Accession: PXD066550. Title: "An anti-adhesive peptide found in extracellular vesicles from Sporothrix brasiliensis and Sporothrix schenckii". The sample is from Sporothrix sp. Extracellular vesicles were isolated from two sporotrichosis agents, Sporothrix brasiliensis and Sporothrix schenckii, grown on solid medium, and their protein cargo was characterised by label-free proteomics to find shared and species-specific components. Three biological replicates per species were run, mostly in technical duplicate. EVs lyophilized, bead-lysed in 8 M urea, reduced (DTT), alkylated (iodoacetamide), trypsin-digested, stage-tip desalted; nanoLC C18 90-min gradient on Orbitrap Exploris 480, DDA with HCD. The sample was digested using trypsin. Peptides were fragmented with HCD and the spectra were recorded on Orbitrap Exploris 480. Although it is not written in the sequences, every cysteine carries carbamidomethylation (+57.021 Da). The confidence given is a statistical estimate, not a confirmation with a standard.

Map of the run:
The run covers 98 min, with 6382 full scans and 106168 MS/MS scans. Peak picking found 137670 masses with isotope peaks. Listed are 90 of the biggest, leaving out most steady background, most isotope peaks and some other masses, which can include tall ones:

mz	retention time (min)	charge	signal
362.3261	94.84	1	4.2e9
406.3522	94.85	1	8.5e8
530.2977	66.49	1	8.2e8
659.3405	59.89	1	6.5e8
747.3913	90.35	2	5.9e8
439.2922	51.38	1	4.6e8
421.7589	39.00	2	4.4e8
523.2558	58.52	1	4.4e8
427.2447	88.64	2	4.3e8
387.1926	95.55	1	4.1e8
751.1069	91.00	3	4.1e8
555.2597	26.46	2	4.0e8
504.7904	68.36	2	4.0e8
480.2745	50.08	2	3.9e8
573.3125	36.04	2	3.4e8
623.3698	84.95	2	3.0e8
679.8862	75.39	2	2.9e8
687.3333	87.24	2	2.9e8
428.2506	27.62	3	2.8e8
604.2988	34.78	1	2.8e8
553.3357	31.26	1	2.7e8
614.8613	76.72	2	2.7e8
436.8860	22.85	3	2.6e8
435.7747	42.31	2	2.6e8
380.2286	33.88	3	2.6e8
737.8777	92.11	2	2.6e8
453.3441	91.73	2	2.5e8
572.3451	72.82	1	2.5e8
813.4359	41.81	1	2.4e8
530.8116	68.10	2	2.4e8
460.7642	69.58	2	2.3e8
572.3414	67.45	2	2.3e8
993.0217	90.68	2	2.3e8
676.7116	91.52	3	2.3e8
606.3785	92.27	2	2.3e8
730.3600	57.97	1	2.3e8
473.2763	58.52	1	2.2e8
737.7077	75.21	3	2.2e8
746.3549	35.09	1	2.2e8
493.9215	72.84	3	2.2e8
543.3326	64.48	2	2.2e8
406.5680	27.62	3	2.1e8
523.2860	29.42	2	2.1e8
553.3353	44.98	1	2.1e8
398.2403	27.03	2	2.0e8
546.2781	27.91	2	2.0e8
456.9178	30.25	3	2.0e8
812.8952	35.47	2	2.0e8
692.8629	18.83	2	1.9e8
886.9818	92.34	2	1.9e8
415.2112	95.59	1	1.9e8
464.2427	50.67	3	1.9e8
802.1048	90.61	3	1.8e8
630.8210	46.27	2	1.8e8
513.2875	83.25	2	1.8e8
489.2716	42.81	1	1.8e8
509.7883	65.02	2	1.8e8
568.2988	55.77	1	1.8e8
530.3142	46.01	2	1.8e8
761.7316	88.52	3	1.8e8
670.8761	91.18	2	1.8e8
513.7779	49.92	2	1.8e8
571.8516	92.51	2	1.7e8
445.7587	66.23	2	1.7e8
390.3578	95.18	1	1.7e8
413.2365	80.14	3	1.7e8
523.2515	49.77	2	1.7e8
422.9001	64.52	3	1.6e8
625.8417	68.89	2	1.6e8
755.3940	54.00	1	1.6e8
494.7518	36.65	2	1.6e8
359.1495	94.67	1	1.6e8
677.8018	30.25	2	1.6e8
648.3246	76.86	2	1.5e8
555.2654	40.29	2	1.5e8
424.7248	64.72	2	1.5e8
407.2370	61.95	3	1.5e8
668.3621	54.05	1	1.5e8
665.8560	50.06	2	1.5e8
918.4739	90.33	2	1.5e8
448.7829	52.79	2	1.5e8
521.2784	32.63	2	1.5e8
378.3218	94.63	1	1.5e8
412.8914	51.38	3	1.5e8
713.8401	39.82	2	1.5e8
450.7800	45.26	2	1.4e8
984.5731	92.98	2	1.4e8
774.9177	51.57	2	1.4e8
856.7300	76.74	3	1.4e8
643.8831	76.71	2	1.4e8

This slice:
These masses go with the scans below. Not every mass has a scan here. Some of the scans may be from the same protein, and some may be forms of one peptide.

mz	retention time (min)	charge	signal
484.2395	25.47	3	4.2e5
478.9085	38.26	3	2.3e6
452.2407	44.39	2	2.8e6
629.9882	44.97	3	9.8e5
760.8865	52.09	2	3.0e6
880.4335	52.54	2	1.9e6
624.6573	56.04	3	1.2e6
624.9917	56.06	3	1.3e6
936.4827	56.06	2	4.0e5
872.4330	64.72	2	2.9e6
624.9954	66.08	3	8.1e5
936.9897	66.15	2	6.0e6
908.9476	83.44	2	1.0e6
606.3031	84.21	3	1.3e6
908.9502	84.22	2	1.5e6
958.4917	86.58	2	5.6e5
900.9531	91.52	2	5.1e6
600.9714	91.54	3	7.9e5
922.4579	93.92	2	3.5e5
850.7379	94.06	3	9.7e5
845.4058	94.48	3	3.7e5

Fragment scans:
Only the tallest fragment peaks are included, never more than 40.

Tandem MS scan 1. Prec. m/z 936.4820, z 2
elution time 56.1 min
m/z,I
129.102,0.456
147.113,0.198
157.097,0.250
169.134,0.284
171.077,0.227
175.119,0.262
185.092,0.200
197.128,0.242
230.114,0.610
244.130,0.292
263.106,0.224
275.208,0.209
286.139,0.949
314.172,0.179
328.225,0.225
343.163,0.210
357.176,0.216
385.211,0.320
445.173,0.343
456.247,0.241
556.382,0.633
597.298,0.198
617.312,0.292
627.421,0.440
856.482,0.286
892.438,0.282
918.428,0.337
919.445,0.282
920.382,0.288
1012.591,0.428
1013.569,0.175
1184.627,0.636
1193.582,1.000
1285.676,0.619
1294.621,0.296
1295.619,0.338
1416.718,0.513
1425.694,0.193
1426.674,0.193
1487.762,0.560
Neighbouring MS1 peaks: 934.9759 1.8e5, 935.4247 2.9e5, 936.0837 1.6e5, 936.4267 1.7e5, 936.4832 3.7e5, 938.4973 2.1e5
Proposed peptides: {"GDIVAMTGDGVNDAPALKK": "99%"}
Ions assigned:
129.102	y1-18
147.113	y1
157.097	internal GV
275.208	y2
286.139	b3
385.211	b4
456.247	b5
556.382	y5
627.421	y6
856.482	y8
1012.591	y10
1184.627	y12
1285.676	y13
1416.718	y14
1487.762	y15

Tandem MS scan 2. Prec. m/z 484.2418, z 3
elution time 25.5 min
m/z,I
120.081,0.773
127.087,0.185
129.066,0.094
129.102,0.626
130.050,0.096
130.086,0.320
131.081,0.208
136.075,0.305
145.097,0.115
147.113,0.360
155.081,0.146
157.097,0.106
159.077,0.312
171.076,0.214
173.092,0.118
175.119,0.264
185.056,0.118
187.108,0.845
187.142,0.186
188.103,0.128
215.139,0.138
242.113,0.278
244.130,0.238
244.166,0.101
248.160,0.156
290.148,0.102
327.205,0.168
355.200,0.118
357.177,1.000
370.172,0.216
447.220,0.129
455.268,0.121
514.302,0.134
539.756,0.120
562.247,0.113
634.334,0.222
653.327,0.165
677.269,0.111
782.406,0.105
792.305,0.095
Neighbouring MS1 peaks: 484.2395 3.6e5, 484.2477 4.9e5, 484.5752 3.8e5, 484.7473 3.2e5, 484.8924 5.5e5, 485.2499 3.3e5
Proposed peptides: {"TGTLTM(ox)NHMTVTK": "45%", "TGTLTMNHM(ox)TVTK": "40%"}
These differ only in where the modification sits.
Ions assigned for the leading candidate:
129.102	y1-18
130.086	y1-17
131.081	a2
147.113	y1
159.077	b2
242.113	b3-18
248.160	y2
355.200	b4-18
539.756	y9^2

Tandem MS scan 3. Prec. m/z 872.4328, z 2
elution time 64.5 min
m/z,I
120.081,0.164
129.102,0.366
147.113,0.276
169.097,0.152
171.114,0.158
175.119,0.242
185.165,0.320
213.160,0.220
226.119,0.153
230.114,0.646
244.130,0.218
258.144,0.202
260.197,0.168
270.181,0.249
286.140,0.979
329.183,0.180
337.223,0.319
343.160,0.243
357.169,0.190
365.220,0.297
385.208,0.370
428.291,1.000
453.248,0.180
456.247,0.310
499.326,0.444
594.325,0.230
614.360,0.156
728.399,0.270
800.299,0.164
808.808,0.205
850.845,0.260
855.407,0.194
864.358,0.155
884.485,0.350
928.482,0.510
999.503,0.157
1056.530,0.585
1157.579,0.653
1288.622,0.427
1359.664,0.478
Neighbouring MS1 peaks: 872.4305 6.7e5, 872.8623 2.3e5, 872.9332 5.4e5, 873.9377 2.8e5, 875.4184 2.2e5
Relative to scan 1, this peptide measures about 128.10 Da lighter. Shared peaks include scan 1's b3, b4, b5 and y1. Moved by the same mass: that scan's y5 to 428.291 (y4 here), y6 to 499.326 (y5 here), y8 to 728.399 (y7 here), y10 to 884.485 (y9 here), y12 to 1056.530 (y11 here).
Proposed peptides: {"GDIVAMTGDGVNDAPALK": "99%"}
Ions assigned:
129.102	y1-18
147.113	y1
169.097	internal AP
171.114	internal VA
185.165	internal IV-28
213.160	internal IV
258.144	a3
260.197	y2
286.140	b3
385.208	b4
428.291	y4
456.247	b5
499.326	y5
614.360	y6
728.399	y7
884.485	y9
999.503	y10
1056.530	y11
1157.579	y12
1288.622	y13
1359.664	y14

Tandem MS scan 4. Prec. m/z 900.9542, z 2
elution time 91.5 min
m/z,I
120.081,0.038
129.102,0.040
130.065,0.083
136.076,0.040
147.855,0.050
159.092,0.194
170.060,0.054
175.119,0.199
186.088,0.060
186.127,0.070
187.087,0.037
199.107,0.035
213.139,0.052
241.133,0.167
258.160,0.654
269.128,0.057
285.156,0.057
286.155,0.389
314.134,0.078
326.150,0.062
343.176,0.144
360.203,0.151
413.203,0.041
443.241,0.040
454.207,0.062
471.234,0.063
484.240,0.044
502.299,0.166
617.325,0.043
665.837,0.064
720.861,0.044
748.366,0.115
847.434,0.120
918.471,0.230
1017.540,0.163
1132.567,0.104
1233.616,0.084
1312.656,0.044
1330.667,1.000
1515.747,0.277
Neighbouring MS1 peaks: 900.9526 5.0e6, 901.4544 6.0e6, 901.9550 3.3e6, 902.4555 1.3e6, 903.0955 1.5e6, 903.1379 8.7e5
Proposed peptides: {"WVGQPTDVAVMDLVDR": "99%"}
Ions assigned:
159.092	imm. W
175.119	y1
186.088	internal GQ
199.107	internal PT
258.160	a2
285.156	internal VGQ
286.155	b2
314.134	internal PTD
343.176	b3
413.203	internal PTDV
443.241	a4
454.207	b4-17
471.234	b4
484.240	internal PTDVA
502.299	y4
617.325	y5
665.837	y12^2
720.861	y13-18^2
748.366	y6
847.434	y7
918.471	y8
1017.540	y9
1132.567	y10
1233.616	y11
1312.656	y12-18
1330.667	y12
1515.747	y14

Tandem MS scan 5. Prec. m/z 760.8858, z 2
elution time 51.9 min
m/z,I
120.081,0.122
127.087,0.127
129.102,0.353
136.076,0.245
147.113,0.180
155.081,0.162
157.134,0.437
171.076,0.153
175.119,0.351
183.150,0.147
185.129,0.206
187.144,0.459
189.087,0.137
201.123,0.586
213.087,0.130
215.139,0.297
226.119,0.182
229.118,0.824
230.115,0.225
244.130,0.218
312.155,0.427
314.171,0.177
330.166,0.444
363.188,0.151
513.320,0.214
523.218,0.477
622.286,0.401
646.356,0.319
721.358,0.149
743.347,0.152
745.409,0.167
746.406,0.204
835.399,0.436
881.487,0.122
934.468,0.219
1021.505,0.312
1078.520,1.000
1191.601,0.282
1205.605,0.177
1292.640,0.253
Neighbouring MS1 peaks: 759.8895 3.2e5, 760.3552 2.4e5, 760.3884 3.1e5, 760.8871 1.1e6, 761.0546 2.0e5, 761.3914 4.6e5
Proposed peptides: {"VETLGSVNVVCTDK": "99%"}
Ions assigned:
129.102	y1-18
147.113	y1
187.144	internal TL-28
201.123	a2
215.139	internal TL
229.118	b2
244.130	y2-18
312.155	b3-18
330.166	b3
363.188	y3
523.218	y4
622.286	y5
721.358	y6
835.399	y7
934.468	y8
1021.505	y9
1078.520	y10
1191.601	y11

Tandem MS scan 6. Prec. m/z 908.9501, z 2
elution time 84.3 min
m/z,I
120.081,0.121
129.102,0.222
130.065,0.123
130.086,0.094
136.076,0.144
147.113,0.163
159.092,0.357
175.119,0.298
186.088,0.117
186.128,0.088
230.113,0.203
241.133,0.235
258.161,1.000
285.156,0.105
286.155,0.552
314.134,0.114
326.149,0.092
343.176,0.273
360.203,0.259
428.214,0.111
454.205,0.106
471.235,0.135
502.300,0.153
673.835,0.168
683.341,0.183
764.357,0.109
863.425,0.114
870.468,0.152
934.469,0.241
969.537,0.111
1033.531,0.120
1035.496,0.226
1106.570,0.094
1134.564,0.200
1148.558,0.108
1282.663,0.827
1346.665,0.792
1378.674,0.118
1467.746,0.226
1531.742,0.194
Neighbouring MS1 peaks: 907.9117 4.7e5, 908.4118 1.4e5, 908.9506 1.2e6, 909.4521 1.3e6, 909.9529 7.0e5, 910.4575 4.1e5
Relative to scan 4, the neutral mass is about 15.99 Da heavier. Shared peaks include scan 4's b2, b3, b4, y1 and y4. Moved by the same mass: that scan's y6 to 764.357, y7 to 863.425, y8 to 934.469, y9 to 1033.531, y10 to 1148.558.
Proposed peptides: {"WVGQPTDVAVM(ox)DLVDR": "99%"}
Ions assigned:
159.092	imm. W
175.119	y1
186.088	internal GQ
258.161	a2
285.156	internal VGQ
286.155	b2
314.134	internal PTD
343.176	b3
454.205	b4-17
471.235	b4
502.300	y4
673.835	y12^2
764.357	y6
863.425	y7
870.468	y8-64
934.469	y8
969.537	y9-64
1033.531	y9
1148.558	y10
1282.663	y12-64
1346.665	y12
1467.746	y14-64
1531.742	y14

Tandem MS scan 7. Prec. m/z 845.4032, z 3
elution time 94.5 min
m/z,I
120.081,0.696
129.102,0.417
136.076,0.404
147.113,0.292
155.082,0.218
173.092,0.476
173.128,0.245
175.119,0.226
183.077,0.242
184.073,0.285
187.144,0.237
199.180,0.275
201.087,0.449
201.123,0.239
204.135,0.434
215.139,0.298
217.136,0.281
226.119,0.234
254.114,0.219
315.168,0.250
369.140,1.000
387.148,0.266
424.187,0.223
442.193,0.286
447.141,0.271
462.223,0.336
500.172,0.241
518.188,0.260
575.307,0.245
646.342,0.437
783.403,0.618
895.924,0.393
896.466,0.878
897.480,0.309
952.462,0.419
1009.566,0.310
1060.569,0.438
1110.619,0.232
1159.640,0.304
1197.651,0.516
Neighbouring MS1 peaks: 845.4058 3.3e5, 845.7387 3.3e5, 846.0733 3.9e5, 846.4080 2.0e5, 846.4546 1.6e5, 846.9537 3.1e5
Proposed peptides: {"EAADMILTDDDFSTILHAIEEGK": "99%"}
Ions assigned:
120.081	imm. F
129.102	y1-18
147.113	y1
173.092	a2
183.077	b2-18
187.144	internal LT-28
201.087	b2
204.135	y2
215.139	internal LT
254.114	b3-18
315.168	y3-18
369.140	b4-18
387.148	b4
462.223	y4
500.172	b5-18
518.188	b5
575.307	y5
646.342	y6
783.403	y7
895.924	y16^2
952.462	y17^2
1009.566	y9
1110.619	y10
1197.651	y11

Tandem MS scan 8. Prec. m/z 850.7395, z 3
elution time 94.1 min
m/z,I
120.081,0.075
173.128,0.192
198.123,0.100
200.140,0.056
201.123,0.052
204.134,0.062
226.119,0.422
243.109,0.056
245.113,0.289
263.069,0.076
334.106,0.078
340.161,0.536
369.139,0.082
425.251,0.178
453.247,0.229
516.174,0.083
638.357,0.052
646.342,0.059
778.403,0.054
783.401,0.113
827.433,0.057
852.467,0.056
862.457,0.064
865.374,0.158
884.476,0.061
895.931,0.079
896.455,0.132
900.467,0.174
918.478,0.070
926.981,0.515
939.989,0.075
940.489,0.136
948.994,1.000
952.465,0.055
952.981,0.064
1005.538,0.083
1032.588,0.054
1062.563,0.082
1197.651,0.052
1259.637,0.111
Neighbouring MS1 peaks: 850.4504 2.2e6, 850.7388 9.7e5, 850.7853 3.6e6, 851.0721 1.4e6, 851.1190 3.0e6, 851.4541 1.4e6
Relative to scan 7, the neutral mass is about 16.01 Da heavier. Shared peaks include scan 7's y2, y6, y7, y11, y16^2 and y17^2.
Proposed peptides: {"EAADM(ox)ILTDDDFSTILHAIEEGK": "90%"}
Ions assigned:
120.081	imm. F
204.134	y2
369.139	b4-18
516.174	b5-18
646.342	y6
783.401	y7
895.931	y16^2
952.465	y17^2
1197.651	y11

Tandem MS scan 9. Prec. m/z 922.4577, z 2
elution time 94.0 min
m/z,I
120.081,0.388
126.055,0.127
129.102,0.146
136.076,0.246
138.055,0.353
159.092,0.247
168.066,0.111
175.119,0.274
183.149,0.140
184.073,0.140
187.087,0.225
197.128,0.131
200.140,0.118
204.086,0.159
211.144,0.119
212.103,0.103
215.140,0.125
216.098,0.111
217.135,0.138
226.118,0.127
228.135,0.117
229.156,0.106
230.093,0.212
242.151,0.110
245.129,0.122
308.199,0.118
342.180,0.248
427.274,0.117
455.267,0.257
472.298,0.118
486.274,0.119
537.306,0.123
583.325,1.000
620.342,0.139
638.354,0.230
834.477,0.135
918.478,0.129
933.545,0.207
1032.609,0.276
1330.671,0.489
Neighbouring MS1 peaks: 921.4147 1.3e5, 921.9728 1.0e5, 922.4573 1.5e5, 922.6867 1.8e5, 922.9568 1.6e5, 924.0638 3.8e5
Proposed peptides: {"(carb)-WVGQPTDVAVMDLVDR": "40%"}
Ions assigned:
159.092	imm. W
175.119	y1
230.093	b1
918.478	y8
1330.671	y12

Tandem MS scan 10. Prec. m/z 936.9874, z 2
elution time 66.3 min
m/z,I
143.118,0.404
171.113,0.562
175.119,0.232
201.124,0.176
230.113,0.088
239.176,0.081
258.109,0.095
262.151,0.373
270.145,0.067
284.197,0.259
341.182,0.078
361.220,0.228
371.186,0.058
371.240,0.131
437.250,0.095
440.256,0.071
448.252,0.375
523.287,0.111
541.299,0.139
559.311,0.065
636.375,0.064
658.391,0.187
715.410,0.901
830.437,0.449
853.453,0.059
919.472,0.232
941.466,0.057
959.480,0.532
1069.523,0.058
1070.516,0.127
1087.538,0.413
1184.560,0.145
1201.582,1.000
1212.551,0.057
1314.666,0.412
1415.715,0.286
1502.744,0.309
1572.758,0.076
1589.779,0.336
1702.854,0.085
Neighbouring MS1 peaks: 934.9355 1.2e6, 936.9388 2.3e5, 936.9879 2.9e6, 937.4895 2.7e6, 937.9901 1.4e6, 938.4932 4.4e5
Proposed peptides: {"AVLSSTLNQEDGPLSVSR": "99%"}
Ions assigned:
143.118	a2
171.113	b2
175.119	y1
201.124	internal LS
230.113	internal QE-28
258.109	internal QE
262.151	y2
284.197	b3
361.220	y3
448.252	y4
541.299	b6-18
559.311	b6
658.391	y6
715.410	y7
830.437	y8
941.466	y9-18
959.480	y9
1069.523	y10-18
1070.516	y10-17
1087.538	y10
1184.560	y11-17
1201.582	y11
1314.666	y12
1415.715	y13
1502.744	y14
1572.758	y15-17
1589.779	y15
1702.854	y16

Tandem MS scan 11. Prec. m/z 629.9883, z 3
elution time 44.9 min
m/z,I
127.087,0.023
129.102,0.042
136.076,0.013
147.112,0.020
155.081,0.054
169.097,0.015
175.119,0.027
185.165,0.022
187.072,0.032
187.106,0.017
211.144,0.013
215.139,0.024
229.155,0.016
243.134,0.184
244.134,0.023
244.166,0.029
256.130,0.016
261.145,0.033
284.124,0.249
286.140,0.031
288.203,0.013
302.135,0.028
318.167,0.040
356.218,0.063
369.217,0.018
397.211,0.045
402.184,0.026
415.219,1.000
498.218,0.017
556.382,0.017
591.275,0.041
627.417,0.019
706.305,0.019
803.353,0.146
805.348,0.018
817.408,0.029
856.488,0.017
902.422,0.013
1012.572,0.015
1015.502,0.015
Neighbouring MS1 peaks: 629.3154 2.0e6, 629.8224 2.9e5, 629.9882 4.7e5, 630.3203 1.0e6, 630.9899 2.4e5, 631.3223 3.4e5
Compared with scan 1, the neutral mass is about 15.99 Da heavier. Recurring here: scan 1's b3, y1, y5, y6, y8 and y10.
Proposed peptides: {"GDIVAM(ox)TGDGVNDAPALKK": "90%"}
Ions assigned:
129.102	y1-18
147.112	y1
286.140	b3
556.382	y5
627.417	y6
856.488	y8
1012.572	y10

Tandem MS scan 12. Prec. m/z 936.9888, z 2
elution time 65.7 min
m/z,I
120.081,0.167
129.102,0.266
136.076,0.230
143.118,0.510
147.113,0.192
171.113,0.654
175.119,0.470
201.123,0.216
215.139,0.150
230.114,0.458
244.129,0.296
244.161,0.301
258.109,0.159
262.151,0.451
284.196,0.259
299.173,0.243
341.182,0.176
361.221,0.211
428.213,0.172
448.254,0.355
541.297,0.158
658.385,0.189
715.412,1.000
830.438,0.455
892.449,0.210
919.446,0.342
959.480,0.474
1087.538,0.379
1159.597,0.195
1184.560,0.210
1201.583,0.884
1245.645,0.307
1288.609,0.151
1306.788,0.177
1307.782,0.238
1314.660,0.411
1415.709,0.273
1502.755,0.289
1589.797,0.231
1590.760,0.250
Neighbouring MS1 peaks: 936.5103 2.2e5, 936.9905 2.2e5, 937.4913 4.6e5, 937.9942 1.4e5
Same precursor as scan 10. The peaks in common include scan 10's y8, y9, y10, y11, y12, y13, y14 and y15.
Proposed peptides: {"AVLSSTLNQEDGPLSVSR": "99%"}
Ions assigned:
143.118	a2
171.113	b2
175.119	y1
201.123	internal LS
215.139	internal TL
230.114	internal QE-28
258.109	internal QE
262.151	y2
284.196	b3
361.221	y3
448.254	y4
541.297	b6-18
658.385	y6
715.412	y7
830.438	y8
892.449	y17-18^2
959.480	y9
1087.538	y10
1184.560	y11-17
1201.583	y11
1314.660	y12
1415.709	y13
1502.755	y14
1589.797	y15

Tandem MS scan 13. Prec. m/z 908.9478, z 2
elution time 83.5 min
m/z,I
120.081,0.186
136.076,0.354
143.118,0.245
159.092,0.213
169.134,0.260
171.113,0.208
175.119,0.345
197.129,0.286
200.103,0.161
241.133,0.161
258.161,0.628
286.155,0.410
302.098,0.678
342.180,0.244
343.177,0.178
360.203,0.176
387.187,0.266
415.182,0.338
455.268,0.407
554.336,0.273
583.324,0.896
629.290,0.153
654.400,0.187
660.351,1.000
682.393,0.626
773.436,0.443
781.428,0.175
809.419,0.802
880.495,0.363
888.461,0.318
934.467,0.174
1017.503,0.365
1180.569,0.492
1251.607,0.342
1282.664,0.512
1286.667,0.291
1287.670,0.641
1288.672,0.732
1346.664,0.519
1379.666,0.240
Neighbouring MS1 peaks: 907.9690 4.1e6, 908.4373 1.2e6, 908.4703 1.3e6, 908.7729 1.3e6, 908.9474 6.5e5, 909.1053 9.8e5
Same precursor as scan 6. Recurring here: that scan's b2, b3, y1, y8 and y12.
Proposed peptides: {"WVGQPTDVAVM(ox)DLVDR": "90%"}
Ions assigned:
159.092	imm. W
175.119	y1
258.161	a2
286.155	b2
343.177	b3
934.467	y8
1251.607	b12-64
1282.664	y12-64
1346.664	y12

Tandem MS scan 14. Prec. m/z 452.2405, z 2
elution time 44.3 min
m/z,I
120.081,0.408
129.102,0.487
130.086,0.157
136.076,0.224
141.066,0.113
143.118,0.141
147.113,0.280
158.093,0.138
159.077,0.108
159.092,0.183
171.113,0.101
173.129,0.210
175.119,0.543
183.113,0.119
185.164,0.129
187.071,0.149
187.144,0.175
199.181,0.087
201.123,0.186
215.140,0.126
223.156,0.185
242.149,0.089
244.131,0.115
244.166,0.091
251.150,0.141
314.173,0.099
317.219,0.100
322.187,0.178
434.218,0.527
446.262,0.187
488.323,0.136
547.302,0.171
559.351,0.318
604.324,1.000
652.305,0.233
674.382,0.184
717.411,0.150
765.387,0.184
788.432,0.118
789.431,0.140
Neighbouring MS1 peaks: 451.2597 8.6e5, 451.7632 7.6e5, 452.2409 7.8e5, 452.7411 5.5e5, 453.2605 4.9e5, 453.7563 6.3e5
Proposed peptides: {"ADIGIAMGR": "99%"}
Ions assigned:
158.093	y1-17
159.077	a2
175.119	y1
187.071	b2
242.149	internal GIA
434.218	y4
547.302	y5
604.324	y6
717.411	y7

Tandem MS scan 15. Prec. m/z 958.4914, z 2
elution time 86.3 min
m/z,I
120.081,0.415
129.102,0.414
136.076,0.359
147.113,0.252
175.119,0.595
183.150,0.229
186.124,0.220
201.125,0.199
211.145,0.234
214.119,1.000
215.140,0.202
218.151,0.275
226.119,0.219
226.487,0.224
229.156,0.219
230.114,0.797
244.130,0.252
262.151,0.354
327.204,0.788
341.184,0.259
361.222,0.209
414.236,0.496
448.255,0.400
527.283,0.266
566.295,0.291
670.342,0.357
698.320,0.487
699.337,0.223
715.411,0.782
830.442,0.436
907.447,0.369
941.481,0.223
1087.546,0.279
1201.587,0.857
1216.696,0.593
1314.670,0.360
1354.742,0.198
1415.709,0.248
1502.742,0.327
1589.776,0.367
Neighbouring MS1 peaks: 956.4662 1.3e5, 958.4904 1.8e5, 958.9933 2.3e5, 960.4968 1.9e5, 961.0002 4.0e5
Against scan 12, the neutral mass is about 43.01 Da heavier. Shared peaks include that scan's y3, y4, y8, y10, y12, y13, y14 and y15. Moved by the same mass: that scan's b2 to 214.119, b3 to 327.204.
Proposed peptides: {"(carb)-AVLSSTLNQEDGPLSVSR": "85%"}
Ions assigned:
175.119	y1
183.150	internal PL-28
186.124	a2
201.125	internal LS
211.145	internal PL
214.119	b2
215.140	internal TL
262.151	y2
327.204	b3
361.222	y3
414.236	b4
448.255	y4
715.411	b7
830.442	y8
941.481	y9-18
1087.546	y10
1201.587	b11
1314.670	y12
1415.709	y13
1502.742	y14
1589.776	y15

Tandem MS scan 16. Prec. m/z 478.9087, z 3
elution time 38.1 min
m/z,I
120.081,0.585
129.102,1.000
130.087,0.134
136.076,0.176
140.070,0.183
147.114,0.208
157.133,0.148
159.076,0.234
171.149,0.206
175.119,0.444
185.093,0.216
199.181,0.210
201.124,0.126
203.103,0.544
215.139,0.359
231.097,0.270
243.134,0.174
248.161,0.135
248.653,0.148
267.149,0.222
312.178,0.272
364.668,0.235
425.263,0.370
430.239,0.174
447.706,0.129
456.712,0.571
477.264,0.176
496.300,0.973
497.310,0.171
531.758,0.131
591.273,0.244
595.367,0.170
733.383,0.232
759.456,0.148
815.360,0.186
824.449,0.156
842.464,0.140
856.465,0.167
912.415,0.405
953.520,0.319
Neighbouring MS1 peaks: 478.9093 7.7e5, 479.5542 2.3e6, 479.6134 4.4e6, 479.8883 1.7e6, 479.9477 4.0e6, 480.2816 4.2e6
Proposed peptides: {"TGTLTMNHMTVTK": "90%"}
Ions assigned:
129.102	y1-18
130.087	y1-17
147.114	y1
159.076	b2
248.161	y2
531.758	y9^2
Likely also present: ELLKPSSSVALHR, 3+, precursor 479.61. Ions: y1 175.119, b2 243.134, y2 312.178, y3 425.263, y4 496.300, y5 595.367, b8 842.464, y8 856.465, y9 953.520

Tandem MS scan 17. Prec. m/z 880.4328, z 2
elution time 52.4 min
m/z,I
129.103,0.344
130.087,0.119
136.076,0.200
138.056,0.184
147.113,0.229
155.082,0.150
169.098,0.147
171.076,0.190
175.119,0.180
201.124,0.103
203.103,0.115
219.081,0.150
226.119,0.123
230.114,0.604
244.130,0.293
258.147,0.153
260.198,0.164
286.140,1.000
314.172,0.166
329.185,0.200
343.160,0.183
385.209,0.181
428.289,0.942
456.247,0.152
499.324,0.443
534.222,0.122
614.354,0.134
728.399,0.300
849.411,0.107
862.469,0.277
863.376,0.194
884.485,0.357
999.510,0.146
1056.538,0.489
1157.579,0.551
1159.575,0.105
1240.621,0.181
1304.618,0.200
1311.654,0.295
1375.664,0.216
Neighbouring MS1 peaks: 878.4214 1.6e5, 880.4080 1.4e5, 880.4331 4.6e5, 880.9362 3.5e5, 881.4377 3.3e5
Relative to scan 3, this peptide measures about 16.00 Da heavier. Recurring here: that scan's y4, y5, y6, y7, y9, y10, y11 and y12. Moved by the same mass: scan 3's y13 to 1304.618, y14 to 1375.664.
Proposed peptides: {"GDIVAM(ox)TGDGVNDAPALK": "99%"}
Ions assigned:
129.103	y1-18
130.087	y1-17
147.113	y1
169.098	internal AP
219.081	internal AM(ox)
258.147	a3
260.198	y2
286.140	b3
385.209	b4
428.289	y4
456.247	b5
499.324	y5
614.354	y6
728.399	y7
884.485	y9
999.510	y10
1056.538	y11
1157.579	y12
1240.621	y13-64
1304.618	y13
1311.654	y14-64
1375.664	y14

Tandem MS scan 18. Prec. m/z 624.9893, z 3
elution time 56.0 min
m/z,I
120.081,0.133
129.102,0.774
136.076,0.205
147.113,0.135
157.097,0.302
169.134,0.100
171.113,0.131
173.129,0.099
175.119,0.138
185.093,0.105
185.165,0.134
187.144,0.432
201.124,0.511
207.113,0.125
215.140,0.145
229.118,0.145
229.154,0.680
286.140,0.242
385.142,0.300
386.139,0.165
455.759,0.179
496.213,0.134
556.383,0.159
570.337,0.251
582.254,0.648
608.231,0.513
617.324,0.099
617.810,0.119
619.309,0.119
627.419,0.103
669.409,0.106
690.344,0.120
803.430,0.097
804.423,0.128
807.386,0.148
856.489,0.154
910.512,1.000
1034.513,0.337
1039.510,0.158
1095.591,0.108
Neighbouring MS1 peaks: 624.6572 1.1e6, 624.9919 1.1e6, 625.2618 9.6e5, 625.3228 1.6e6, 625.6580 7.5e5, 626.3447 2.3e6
Proposed peptides: {"GDIVAMTGDGVNDAPALKK via the M+1 peak": "90%"}
Ions assigned:
129.102	y1-18
147.113	y1
286.140	b3
556.383	y5
627.419	y6
856.489	y8

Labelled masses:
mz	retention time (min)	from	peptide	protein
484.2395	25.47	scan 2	TGTLTM(ox)NHMTVTK (site uncertain)	PMR1
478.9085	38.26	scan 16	TGTLTMNHMTVTK	PMR1
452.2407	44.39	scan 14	ADIGIAMGR	PMR1
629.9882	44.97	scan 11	GDIVAM(ox)TGDGVNDAPALKK	PMR1
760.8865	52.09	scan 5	VETLGSVNVVCTDK	PMR1
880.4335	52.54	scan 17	GDIVAM(ox)TGDGVNDAPALK	PMR1
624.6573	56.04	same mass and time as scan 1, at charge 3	GDIVAMTGDGVNDAPALKK	PMR1
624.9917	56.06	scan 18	GDIVAMTGDGVNDAPALKK via the M+1 peak	PMR1
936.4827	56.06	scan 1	GDIVAMTGDGVNDAPALKK	PMR1
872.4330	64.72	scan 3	GDIVAMTGDGVNDAPALK	PMR1
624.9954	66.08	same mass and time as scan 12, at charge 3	AVLSSTLNQEDGPLSVSR	PMR1
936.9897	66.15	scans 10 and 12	AVLSSTLNQEDGPLSVSR	PMR1
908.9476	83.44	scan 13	WVGQPTDVAVM(ox)DLVDR	PMR1
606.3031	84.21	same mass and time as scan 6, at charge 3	WVGQPTDVAVM(ox)DLVDR	PMR1
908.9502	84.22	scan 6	WVGQPTDVAVM(ox)DLVDR	PMR1
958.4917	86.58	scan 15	(carb)-AVLSSTLNQEDGPLSVSR	PMR1
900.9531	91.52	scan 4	WVGQPTDVAVMDLVDR	PMR1
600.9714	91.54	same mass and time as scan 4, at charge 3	WVGQPTDVAVMDLVDR	PMR1
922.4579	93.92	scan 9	(carb)-WVGQPTDVAVMDLVDR (only a guess)	PMR1, if the peptide is right
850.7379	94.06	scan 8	EAADM(ox)ILTDDDFSTILHAIEEGK	PMR1
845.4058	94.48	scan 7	EAADMILTDDDFSTILHAIEEGK	PMR1

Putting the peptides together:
- Scans 1, 2, 3, 4, 5, 6, 7, 8, 10, 11, 12, 13, 14, 15, 16, 17 and 18: 8 peptides of Calcium-transporting ATPase (PMR1, A0ABP0BEU4, Sporothrix eucalyptigena). These scans cover residues 453-479, 535-568, 809-836 and 844-866 of its 1089 residues. Scan 9 may belong here too.